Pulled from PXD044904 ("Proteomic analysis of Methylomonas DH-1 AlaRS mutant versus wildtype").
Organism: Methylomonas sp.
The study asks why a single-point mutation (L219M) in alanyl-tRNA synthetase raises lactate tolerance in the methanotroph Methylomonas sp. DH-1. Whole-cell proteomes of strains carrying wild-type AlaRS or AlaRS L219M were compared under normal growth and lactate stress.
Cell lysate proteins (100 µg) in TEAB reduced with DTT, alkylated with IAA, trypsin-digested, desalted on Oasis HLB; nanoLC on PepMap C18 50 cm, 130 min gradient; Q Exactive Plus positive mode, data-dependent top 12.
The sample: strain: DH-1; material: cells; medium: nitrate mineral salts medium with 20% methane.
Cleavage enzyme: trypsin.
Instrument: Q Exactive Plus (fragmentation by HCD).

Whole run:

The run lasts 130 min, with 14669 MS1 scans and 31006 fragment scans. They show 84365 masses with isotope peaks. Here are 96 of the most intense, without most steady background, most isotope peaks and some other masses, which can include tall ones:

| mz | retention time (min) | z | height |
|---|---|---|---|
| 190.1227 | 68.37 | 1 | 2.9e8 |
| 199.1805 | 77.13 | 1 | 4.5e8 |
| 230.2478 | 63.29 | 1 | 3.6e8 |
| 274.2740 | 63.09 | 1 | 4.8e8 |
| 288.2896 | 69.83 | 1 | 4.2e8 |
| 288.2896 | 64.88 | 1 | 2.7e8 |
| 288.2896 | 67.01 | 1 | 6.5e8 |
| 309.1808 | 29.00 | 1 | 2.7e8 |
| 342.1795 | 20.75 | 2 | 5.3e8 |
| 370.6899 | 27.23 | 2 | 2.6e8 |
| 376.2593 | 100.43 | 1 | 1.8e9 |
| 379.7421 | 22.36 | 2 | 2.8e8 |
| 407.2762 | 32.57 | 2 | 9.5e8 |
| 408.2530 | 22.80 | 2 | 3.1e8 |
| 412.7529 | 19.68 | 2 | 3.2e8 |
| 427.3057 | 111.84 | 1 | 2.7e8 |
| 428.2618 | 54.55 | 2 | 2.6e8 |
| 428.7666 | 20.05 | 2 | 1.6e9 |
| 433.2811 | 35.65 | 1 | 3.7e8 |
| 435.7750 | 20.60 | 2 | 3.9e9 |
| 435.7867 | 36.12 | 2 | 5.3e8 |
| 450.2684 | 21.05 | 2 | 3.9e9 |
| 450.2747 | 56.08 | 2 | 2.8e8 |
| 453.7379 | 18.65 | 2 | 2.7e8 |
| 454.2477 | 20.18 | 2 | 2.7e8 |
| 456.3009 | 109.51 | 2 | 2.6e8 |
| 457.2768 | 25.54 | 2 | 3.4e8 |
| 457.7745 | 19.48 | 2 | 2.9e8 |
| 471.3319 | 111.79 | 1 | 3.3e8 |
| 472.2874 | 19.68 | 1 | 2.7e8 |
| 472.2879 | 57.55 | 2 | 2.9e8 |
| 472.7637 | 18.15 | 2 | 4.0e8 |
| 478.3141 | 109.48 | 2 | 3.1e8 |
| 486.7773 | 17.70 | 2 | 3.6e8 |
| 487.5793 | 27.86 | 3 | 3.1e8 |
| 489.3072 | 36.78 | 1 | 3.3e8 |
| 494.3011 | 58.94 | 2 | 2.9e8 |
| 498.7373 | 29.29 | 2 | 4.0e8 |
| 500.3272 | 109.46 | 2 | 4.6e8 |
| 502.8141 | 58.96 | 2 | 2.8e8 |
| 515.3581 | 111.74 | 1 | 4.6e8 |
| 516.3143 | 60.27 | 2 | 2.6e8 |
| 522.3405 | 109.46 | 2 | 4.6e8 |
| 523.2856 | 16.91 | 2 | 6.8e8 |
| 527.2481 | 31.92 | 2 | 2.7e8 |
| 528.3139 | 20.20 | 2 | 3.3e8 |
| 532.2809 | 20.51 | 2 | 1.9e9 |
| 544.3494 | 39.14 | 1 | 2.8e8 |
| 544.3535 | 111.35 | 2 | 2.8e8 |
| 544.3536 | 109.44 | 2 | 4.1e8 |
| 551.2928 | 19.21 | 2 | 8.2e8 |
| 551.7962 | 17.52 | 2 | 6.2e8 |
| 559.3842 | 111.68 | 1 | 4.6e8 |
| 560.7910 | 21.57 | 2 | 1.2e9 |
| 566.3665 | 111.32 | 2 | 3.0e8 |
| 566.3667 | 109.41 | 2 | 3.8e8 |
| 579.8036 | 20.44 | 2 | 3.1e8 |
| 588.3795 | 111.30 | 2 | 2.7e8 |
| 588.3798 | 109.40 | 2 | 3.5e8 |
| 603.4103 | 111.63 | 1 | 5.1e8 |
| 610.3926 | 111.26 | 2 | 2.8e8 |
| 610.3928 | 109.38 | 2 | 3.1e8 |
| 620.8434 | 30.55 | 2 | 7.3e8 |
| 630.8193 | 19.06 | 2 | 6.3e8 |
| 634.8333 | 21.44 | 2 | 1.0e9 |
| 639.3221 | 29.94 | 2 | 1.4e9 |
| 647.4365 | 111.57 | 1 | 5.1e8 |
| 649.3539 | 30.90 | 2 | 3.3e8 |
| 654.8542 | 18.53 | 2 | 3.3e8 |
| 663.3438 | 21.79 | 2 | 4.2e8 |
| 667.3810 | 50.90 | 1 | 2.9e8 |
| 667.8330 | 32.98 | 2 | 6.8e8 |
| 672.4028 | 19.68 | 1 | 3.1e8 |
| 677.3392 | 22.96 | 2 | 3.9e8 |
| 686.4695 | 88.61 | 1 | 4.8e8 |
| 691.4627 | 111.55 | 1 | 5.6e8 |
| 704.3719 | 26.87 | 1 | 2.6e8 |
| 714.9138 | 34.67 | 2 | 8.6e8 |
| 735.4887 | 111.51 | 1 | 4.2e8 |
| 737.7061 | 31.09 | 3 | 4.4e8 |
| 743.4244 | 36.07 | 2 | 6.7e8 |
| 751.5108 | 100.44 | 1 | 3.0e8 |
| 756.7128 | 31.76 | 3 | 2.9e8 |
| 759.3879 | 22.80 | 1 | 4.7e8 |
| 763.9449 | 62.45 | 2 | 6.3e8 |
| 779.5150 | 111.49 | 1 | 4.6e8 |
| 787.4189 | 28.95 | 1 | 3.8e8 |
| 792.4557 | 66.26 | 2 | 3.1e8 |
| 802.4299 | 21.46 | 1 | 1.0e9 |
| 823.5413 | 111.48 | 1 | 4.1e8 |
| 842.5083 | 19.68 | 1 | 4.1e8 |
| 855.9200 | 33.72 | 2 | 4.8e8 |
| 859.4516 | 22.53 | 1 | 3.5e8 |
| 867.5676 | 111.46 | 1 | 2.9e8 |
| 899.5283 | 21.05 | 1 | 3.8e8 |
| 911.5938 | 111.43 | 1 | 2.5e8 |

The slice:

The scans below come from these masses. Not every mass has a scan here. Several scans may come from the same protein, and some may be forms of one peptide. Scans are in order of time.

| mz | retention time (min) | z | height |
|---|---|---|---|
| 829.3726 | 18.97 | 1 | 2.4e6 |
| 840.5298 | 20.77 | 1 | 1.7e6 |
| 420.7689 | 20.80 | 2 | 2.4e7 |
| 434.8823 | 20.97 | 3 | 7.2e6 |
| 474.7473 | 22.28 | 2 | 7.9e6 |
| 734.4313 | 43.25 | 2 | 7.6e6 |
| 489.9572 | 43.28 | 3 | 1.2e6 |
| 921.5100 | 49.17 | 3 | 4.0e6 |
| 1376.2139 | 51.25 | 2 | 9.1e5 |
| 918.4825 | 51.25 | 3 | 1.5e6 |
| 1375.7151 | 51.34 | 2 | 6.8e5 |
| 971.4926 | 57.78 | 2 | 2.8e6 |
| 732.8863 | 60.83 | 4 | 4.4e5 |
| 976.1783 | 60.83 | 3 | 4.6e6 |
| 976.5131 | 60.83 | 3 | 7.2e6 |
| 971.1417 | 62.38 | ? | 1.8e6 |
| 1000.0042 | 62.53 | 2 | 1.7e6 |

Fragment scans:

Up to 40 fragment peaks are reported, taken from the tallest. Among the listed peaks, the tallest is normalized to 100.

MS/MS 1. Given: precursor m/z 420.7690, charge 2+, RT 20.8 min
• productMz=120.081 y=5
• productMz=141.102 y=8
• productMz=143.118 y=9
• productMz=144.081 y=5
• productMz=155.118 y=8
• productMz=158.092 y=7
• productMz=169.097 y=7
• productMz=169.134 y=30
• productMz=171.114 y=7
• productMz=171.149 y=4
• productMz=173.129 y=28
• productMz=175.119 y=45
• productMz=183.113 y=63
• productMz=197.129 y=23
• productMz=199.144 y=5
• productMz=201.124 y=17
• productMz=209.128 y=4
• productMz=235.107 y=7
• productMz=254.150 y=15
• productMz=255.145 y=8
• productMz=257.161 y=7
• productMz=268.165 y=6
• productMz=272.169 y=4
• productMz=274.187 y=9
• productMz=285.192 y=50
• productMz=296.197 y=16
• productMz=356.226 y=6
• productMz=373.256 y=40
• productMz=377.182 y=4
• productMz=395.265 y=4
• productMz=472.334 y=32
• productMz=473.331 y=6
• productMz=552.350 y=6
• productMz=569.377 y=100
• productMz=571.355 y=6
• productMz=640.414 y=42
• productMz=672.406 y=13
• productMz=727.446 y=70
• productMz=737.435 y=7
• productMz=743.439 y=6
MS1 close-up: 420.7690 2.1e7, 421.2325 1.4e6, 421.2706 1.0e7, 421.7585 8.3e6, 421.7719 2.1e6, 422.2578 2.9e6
Interpreted peaks: 175.119 y1, 274.187 y2, 373.256 y3, 569.377 y5, 285.192 y5^2+, 640.414 y6, 727.446 y7, 201.124 b2, 158.092 y1-NH3, 257.161 y2-NH3, 356.226 y3-NH3, 552.350 y5-NH3, 183.113 b2-H2O, 254.150 b3-H2O, 173.129 a2, 141.102 int. AP-CO, 169.097 int. AP, 169.134 int. PV-CO, 171.149 int. VV-CO, 197.129 int. PV, 199.144 int. VV, 268.165 int. APV, 296.197 int. PVV, 395.265 int. PVVV
Call: LSAPVVVR - 0.98
From: Phenylalanine--tRNA ligase beta subunit (pheT, A0A291IIH5, Methylomonas koyamae)

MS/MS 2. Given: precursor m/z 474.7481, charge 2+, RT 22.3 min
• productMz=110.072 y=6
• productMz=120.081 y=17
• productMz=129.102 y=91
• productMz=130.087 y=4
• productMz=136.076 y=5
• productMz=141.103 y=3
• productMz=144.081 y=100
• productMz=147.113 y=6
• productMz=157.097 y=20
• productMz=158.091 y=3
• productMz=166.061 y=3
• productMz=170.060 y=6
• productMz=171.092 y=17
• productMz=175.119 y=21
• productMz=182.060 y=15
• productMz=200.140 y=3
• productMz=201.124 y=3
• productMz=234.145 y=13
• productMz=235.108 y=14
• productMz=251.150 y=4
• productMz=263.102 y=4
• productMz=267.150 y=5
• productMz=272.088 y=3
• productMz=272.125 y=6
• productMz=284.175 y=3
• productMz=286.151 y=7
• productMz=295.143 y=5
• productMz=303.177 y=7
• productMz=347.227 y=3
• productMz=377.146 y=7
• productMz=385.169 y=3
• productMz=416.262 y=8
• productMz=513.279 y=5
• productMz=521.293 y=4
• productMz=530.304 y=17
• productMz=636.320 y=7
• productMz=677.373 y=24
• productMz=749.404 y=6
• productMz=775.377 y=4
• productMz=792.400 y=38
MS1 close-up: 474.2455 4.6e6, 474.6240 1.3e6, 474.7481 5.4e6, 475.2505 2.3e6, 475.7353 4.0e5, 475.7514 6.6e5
Interpreted peaks: 175.119 y1, 303.177 y2, 416.262 y3, 530.304 y4, 677.373 y5, 792.400 y6, 157.097 b2, 272.125 b3, 158.091 y1-NH3, 286.151 y2-NH3, 513.279 y4-NH3, 775.377 y6-NH3, 129.102 a2, 235.108 int. DF-CO, 263.102 int. DF, 377.146 int. DFN, 120.081 immonium F
Call: GVDFNLQR - 0.99
From: Phenylalanine--tRNA ligase beta subunit (pheT, A0A291IIH5, Methylomonas koyamae)

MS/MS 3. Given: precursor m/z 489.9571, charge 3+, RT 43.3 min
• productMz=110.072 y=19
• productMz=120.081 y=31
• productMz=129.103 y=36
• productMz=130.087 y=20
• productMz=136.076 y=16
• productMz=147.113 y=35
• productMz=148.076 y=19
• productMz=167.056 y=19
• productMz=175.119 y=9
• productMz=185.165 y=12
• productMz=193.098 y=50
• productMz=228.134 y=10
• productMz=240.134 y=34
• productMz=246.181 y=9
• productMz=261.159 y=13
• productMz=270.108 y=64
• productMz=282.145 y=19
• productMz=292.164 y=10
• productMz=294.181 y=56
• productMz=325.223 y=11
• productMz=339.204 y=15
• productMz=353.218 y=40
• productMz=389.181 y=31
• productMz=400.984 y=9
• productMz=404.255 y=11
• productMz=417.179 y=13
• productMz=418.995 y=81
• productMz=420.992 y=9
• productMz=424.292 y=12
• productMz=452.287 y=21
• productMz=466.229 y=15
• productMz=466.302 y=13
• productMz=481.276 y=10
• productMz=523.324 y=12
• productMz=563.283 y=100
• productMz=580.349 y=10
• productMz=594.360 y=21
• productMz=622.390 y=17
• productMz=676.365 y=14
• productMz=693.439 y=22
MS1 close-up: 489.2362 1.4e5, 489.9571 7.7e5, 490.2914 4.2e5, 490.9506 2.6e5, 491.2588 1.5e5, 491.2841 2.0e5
Interpreted peaks: 147.113 y1, 294.181 y2, 466.229 y4, 563.283 y5, 282.145 y5^2+, 676.365 y6, 339.204 b4, 452.287 b5, 622.390 b7, 129.103 y1-H2O, 130.087 y1-NH3, 424.292 a5, 228.134 int. GAV, 240.134 int. PAA, 270.108 int. PGD, 353.218 int. PAAL, 417.179 int. PGDF, 466.302 int. PAALI, 523.324 int. PAALIG, 120.081 immonium F
Call: VPAALIGAVLPGDFK - 0.99
From: Phenylalanine--tRNA ligase beta subunit (pheT, A0A291IIH5, Methylomonas koyamae)

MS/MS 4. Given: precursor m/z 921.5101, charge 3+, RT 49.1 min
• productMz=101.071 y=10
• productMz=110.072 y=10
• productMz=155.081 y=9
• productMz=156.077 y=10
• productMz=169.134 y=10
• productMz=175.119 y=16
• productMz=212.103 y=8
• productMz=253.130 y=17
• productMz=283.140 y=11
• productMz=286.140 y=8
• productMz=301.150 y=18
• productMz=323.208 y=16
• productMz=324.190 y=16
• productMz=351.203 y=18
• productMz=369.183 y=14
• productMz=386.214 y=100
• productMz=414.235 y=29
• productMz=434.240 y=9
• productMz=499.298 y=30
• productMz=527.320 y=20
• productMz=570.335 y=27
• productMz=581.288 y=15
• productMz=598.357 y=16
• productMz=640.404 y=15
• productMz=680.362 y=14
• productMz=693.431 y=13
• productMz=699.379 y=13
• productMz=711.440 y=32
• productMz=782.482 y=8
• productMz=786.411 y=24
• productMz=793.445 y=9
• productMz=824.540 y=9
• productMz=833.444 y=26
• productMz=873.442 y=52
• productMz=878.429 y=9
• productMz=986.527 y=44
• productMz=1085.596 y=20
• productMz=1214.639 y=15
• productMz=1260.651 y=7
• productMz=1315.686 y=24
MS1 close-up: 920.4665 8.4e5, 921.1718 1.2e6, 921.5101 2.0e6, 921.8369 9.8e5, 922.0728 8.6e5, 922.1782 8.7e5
Interpreted peaks: 175.119 y1, 386.214 y3, 499.298 y4, 570.335 y5, 699.379 y6, 786.411 y7, 873.442 y8, 986.527 y9, 1085.596 y10, 1214.639 y11, 1315.686 y12, 833.444 y16^2+, 301.150 b3, 414.235 b4, 527.320 b5, 640.404 b6, 711.440 b7, 155.081 b2-H2O, 283.140 b3-H2O, 693.431 b7-H2O, 212.103 int. PN, 351.203 int. PGPV, 101.071 immonium Q
Call: ATQLILAIAGGSPGPVTEVISSEALPNR isolated at M+1 - 0.99
From: Phenylalanine--tRNA ligase beta subunit (pheT, A0A291IIH5, Methylomonas koyamae)

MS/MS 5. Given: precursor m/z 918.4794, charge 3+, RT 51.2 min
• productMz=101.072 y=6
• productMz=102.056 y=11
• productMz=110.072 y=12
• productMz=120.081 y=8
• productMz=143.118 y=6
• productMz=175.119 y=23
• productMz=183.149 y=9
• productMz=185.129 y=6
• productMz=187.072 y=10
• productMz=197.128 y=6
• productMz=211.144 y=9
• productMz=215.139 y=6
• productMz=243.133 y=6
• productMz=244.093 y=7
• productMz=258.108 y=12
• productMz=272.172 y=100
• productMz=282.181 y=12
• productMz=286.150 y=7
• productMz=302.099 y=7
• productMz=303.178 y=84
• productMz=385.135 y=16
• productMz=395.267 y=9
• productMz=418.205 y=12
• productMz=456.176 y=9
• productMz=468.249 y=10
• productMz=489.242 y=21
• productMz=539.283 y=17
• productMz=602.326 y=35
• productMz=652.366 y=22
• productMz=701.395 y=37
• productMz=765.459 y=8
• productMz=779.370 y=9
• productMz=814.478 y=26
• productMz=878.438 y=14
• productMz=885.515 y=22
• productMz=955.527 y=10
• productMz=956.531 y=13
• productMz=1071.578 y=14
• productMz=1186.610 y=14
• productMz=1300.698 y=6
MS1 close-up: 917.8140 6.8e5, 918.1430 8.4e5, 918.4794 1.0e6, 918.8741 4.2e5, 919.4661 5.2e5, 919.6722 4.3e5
Interpreted peaks: 175.119 y1, 303.178 y2, 418.205 y3, 489.242 y4, 602.326 y5, 701.395 y6, 814.478 y7, 885.515 y8, 1071.578 y10, 1186.610 y11, 258.108 b3, 468.249 b5, 539.283 b6, 652.366 b7, 286.150 y2-NH3, 101.072 a2, 183.149 int. PL-CO, 185.129 int. LA, 187.072 int. GE, 211.144 int. PL, 215.139 int. IE-CO, 243.133 int. IE, 244.093 int. DQ, 282.181 int. PLA, 302.099 int. DGE, 395.267 int. PLAL, 102.056 immonium E
Call: AGEPLALLNDQSIELDGEALVIADQR isolated at M+3 - 0.90
From: Phenylalanine--tRNA ligase beta subunit (pheT, A0A291IIH5, Methylomonas koyamae)

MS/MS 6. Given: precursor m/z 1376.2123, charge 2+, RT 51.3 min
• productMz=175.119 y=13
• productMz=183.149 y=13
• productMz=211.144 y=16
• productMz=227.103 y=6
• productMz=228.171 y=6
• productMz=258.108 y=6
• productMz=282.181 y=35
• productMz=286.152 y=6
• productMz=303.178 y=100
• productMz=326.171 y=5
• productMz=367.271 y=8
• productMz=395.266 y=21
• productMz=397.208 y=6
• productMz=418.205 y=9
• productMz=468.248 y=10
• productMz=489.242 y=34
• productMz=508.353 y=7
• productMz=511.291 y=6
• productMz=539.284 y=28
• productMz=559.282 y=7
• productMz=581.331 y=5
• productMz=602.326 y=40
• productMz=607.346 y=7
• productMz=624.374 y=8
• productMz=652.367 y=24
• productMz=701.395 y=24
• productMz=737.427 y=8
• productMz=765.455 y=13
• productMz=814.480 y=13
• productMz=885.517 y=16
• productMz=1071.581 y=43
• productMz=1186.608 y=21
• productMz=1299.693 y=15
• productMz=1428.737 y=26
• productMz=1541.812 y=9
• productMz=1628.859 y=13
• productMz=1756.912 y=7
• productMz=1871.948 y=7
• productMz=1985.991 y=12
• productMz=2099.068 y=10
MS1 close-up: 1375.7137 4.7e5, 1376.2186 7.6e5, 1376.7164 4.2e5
Interpreted peaks: 175.119 y1, 303.178 y2, 418.205 y3, 489.242 y4, 602.326 y5, 701.395 y6, 814.480 y7, 885.517 y8, 1071.581 y10, 1186.608 y11, 1299.693 y12, 1428.737 y13, 1541.812 y14, 1628.859 y15, 1756.912 y16, 1871.948 y17, 1985.991 y18, 2099.068 y19, 258.108 b3, 468.248 b5, 539.284 b6, 652.367 b7, 765.455 b8, 286.152 y2-NH3, 511.291 a6, 624.374 a7, 183.149 int. PL-CO, 211.144 int. PL, 227.103 int. EP, 282.181 int. PLA, 395.266 int. PLAL, 397.208 int. GEPL, 508.353 int. PLALL
Call: AGEPLALLNDQSIELDGEALVIADQR isolated at M+1 - 0.99
From: Phenylalanine--tRNA ligase beta subunit (pheT, A0A291IIH5, Methylomonas koyamae)

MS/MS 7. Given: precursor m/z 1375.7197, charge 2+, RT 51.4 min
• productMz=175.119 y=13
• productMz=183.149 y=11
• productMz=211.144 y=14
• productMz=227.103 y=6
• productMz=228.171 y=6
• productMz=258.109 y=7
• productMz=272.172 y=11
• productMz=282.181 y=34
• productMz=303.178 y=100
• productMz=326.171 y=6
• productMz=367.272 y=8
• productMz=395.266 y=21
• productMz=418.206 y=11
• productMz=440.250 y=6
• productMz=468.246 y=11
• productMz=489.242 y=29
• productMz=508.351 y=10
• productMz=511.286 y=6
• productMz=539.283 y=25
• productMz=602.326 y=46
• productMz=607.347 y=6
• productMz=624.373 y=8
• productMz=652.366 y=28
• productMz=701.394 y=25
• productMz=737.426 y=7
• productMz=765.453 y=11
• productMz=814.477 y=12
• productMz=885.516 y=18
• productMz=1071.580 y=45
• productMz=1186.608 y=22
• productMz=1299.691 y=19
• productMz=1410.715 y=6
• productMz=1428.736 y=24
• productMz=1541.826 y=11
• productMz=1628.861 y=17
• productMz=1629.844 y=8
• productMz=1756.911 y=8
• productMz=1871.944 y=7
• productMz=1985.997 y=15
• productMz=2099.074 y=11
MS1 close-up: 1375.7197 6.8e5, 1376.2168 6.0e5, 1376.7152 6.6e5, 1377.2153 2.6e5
Interpreted peaks: 175.119 y1, 303.178 y2, 418.206 y3, 489.242 y4, 602.326 y5, 701.394 y6, 814.477 y7, 885.516 y8, 1071.580 y10, 1186.608 y11, 1299.691 y12, 1428.736 y13, 1541.826 y14, 1628.861 y15, 1756.911 y16, 1871.944 y17, 1985.997 y18, 2099.074 y19, 258.109 b3, 468.246 b5, 539.283 b6, 652.366 b7, 765.453 b8, 1410.715 y13-H2O, 440.250 a5, 511.286 a6, 624.373 a7, 183.149 int. PL-CO, 211.144 int. PL, 227.103 int. EP, 282.181 int. PLA, 395.266 int. PLAL, 508.351 int. PLALL
Call: AGEPLALLNDQSIELDGEALVIADQR - 0.99
From: Phenylalanine--tRNA ligase beta subunit (pheT, A0A291IIH5, Methylomonas koyamae)

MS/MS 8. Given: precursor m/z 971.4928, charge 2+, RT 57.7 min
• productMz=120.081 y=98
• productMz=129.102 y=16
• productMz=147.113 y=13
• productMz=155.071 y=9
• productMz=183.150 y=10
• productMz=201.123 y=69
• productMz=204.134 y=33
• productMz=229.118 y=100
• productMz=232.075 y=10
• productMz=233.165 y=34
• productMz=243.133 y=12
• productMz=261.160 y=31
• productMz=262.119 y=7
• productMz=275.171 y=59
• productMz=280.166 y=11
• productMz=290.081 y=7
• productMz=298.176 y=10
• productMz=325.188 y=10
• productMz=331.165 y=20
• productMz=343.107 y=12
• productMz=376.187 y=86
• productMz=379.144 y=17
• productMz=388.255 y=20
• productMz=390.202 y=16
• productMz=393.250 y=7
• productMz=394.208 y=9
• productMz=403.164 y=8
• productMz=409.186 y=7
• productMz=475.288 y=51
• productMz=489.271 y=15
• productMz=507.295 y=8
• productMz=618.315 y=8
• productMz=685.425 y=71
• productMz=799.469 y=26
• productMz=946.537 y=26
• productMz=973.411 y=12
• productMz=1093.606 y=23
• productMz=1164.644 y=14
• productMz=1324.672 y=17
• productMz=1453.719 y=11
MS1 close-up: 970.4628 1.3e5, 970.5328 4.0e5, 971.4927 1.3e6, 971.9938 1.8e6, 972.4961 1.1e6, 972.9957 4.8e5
Interpreted peaks: 147.113 y1, 204.134 y2, 275.171 y3, 388.255 y4, 475.288 y5, 685.425 y7, 799.469 y8, 946.537 y9, 1093.606 y10, 1164.644 y11, 1324.672 y12, 1453.719 y13, 229.118 b2, 376.187 b3, 489.271 b4, 618.315 b5, 129.102 y1-H2O, 201.123 a2, 232.075 int. C(cam)A, 233.165 int. IF-CO, 243.133 int. LE, 261.160 int. IF, 262.119 int. FN, 280.166 int. PIS-H2O, 290.081 int. EC(cam), 298.176 int. PIS, 325.188 int. NPI, 379.144 int. C(cam)AF, 390.202 int. FLE, 403.164 int. LEC(cam), 409.186 int. FFN, 120.081 immonium F
Call: DIFLEC(cam)AFFNPISIAGK - 0.99
From: Phenylalanine--tRNA ligase beta subunit (pheT, A0A291IIH5, Methylomonas koyamae)

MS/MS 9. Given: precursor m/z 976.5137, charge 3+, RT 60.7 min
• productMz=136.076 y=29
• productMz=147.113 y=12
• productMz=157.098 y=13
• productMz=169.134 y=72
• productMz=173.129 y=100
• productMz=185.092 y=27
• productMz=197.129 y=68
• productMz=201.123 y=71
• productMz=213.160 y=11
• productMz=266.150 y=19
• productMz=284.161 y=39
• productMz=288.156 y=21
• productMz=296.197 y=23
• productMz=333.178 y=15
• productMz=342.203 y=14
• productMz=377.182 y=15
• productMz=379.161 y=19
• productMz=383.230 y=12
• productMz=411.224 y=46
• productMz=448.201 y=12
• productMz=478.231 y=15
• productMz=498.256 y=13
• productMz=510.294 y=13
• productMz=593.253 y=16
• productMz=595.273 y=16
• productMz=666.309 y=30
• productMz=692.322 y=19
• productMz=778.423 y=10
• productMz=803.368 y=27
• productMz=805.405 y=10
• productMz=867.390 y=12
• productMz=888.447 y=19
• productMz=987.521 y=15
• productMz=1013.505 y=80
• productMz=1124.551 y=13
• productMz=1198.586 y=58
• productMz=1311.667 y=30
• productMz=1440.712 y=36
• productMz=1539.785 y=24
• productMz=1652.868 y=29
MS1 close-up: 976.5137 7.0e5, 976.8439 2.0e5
Interpreted peaks: 147.113 y1, 333.178 y3, 448.201 y4, 595.273 y5, 666.309 y6, 803.368 y7, 1013.505 y9, 1198.586 y11, 1311.667 y12, 1440.712 y13, 1539.785 y14, 1652.868 y15, 201.123 b2, 288.156 b3, 498.256 y9-H2O^2+, 173.129 a2, 157.098 int. SP-CO, 169.134 int. PV-CO, 185.092 int. SP, 197.129 int. PV, 213.160 int. VL, 266.150 int. SPV-H2O, 284.161 int. SPV, 296.197 int. PVV, 342.203 int. LVE, 377.182 int. NYV, 379.161 int. TNY, 383.230 int. SPVV, 411.224 int. PVVD, 478.231 int. VTNY, 510.294 int. PVVDV, 136.076 immonium Y
Call: SLSPVVDVTNYVLVELGQPLHAFDADK isolated at M+1 - 0.98
From: Phenylalanine--tRNA ligase beta subunit (pheT, A0A291IIH5, Methylomonas koyamae)

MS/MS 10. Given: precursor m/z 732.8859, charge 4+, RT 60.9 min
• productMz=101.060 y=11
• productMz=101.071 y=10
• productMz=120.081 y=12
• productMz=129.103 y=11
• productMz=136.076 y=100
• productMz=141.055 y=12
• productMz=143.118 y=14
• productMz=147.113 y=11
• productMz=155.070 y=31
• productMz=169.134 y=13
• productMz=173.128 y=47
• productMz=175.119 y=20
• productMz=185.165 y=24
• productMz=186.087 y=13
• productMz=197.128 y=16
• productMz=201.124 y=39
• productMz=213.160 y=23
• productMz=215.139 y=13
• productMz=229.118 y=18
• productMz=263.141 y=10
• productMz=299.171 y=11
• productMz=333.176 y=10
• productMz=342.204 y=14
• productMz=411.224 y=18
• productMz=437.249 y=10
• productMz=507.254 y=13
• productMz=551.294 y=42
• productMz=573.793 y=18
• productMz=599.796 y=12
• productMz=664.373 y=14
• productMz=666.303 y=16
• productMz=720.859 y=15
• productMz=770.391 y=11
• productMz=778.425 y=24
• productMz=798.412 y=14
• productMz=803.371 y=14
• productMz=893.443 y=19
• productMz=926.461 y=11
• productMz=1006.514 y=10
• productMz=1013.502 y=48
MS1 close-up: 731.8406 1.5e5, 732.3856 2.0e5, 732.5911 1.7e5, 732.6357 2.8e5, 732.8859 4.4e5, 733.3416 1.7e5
Interpreted peaks: 147.113 y1, 333.176 y3, 666.303 y6, 803.371 y7, 1013.502 y9, 507.254 y9^2+, 599.796 y11^2+, 720.859 y13^2+, 770.391 y14^2+, 201.124 b2, 129.103 y1-H2O, 1006.514 y18-NH3^2+, 173.128 a2, 169.134 int. PV-CO, 185.165 int. VL-CO, 186.087 int. GQ, 197.128 int. PV, 213.160 int. VL, 229.118 int. VE, 299.171 int. LGQ, 342.204 int. LVE, 411.224 int. PVVD, 101.071 immonium Q, 120.081 immonium F, 136.076 immonium Y
Call: SLSPVVDVTNYVLVELGQPLHAFDADK isolated at M+2 - 0.90
From: Phenylalanine--tRNA ligase beta subunit (pheT, A0A291IIH5, Methylomonas koyamae)

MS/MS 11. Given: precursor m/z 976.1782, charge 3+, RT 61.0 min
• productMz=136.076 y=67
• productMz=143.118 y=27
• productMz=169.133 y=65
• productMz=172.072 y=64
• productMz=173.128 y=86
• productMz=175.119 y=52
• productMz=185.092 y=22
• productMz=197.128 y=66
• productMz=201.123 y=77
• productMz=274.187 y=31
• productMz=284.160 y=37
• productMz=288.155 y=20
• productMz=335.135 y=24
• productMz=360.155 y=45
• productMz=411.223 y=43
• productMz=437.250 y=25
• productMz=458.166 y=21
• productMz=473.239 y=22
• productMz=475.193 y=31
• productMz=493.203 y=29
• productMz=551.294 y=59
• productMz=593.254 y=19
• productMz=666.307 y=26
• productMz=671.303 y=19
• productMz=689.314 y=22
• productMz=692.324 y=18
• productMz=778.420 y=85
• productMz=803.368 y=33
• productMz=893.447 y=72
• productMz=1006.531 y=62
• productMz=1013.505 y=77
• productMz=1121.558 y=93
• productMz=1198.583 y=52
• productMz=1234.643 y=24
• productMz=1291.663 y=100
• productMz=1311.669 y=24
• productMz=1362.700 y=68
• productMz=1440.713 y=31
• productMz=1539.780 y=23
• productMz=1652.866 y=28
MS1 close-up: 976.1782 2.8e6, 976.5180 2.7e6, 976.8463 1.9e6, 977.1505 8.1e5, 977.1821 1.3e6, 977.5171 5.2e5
Interpreted peaks: 666.307 y6, 803.368 y7, 1013.505 y9, 1198.583 y11, 1311.669 y12, 1440.713 y13, 1539.780 y14, 1652.866 y15, 201.123 b2, 288.155 b3, 173.128 a2, 284.160 int. SPV, 411.223 int. PVVD, 136.076 immonium Y
Call: SLSPVVDVTNYVLVELGQPLHAFDADK - 0.90
From: Phenylalanine--tRNA ligase beta subunit (pheT, A0A291IIH5, Methylomonas koyamae)

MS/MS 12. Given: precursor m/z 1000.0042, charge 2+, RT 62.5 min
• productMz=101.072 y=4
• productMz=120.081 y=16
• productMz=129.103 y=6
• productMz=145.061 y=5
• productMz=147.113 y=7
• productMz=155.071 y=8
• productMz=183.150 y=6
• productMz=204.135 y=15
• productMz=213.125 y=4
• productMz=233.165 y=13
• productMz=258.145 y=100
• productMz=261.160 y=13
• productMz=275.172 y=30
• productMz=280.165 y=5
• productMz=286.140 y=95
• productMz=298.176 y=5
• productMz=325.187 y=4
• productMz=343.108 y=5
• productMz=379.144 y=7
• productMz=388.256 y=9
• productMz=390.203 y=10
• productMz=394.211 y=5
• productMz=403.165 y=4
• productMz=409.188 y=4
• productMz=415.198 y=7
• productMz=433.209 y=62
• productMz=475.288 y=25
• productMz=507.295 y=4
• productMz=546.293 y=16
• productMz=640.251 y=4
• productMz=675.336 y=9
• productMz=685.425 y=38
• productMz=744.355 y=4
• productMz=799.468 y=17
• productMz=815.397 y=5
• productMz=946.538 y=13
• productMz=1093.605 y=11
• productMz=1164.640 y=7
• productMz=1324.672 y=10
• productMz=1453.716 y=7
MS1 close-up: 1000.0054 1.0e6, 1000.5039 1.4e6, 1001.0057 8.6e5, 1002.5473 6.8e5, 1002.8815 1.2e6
Relative to scan 8, the neutral mass is about 57.02 Da heavier. Shared peaks include scan 8's y5, y7, y8, y9, y10, y11, y12 and y13. Shifted by that mass: scan 8's b2 to 286.140, b3 to 433.209, b4 to 546.293, b5 to 675.336.
Interpreted peaks: 147.113 y1, 204.135 y2, 275.172 y3, 388.256 y4, 475.288 y5, 685.425 y7, 799.468 y8, 946.538 y9, 1093.605 y10, 1164.640 y11, 1324.672 y12, 1453.716 y13, 286.140 b2, 433.209 b3, 546.293 b4, 675.336 b5, 129.103 y1-H2O, 415.198 b3-H2O, 145.061 a1, 258.145 a2, 233.165 int. IF-CO, 261.160 int. IF, 280.165 int. PIS-H2O, 298.176 int. PIS, 325.187 int. NPI, 379.144 int. C(cam)AF, 390.203 int. FLE, 403.165 int. LEC(cam), 409.188 int. FFN, 120.081 immonium F
Call: (cam)-DIFLEC(cam)AFFNPISIAGK - 0.65 or D(cam)IFLEC(cam)AFFNPISIAGK - 0.05
Same sequence; the site is what is uncertain.
From: Phenylalanine--tRNA ligase beta subunit (pheT, A0A291IIH5, Methylomonas koyamae), if the peptide is right

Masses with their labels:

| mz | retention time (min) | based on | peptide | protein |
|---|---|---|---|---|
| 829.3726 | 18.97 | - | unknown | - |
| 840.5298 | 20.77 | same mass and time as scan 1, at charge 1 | LSAPVVVR | pheT |
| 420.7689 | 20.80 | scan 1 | LSAPVVVR | pheT |
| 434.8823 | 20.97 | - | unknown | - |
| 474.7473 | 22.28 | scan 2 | GVDFNLQR | pheT |
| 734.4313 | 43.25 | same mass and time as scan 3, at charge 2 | VPAALIGAVLPGDFK | pheT |
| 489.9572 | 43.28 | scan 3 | VPAALIGAVLPGDFK | pheT |
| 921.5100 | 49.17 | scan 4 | ATQLILAIAGGSPGPVTEVISSEALPNR isolated at M+1 | pheT |
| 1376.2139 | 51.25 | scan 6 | AGEPLALLNDQSIELDGEALVIADQR isolated at M+1 | pheT |
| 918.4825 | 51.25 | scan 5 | AGEPLALLNDQSIELDGEALVIADQR isolated at M+3 | pheT |
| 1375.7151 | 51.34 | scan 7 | AGEPLALLNDQSIELDGEALVIADQR | pheT |
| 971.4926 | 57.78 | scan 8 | DIFLEC(cam)AFFNPISIAGK | pheT |
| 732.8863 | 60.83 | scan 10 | SLSPVVDVTNYVLVELGQPLHAFDADK isolated at M+2 | pheT |
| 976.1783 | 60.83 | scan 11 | SLSPVVDVTNYVLVELGQPLHAFDADK | pheT |
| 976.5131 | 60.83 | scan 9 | SLSPVVDVTNYVLVELGQPLHAFDADK isolated at M+1 | pheT |
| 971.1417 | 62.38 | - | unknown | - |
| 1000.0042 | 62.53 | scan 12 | (cam)-DIFLEC(cam)AFFNPISIAGK (uncertain) | pheT, if the peptide is right |

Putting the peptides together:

- Scans 1, 2, 3, 4, 5, 6, 7, 8, 9, 10 and 11: 7 peptides of Phenylalanine--tRNA ligase beta subunit (pheT, A0A291IIH5, Methylomonas koyamae). These scans cover residues 90-104, 245-279, 283-308, 330-346, 363-370 and 376-403 of its 791 residues. Scan 12 may belong here too.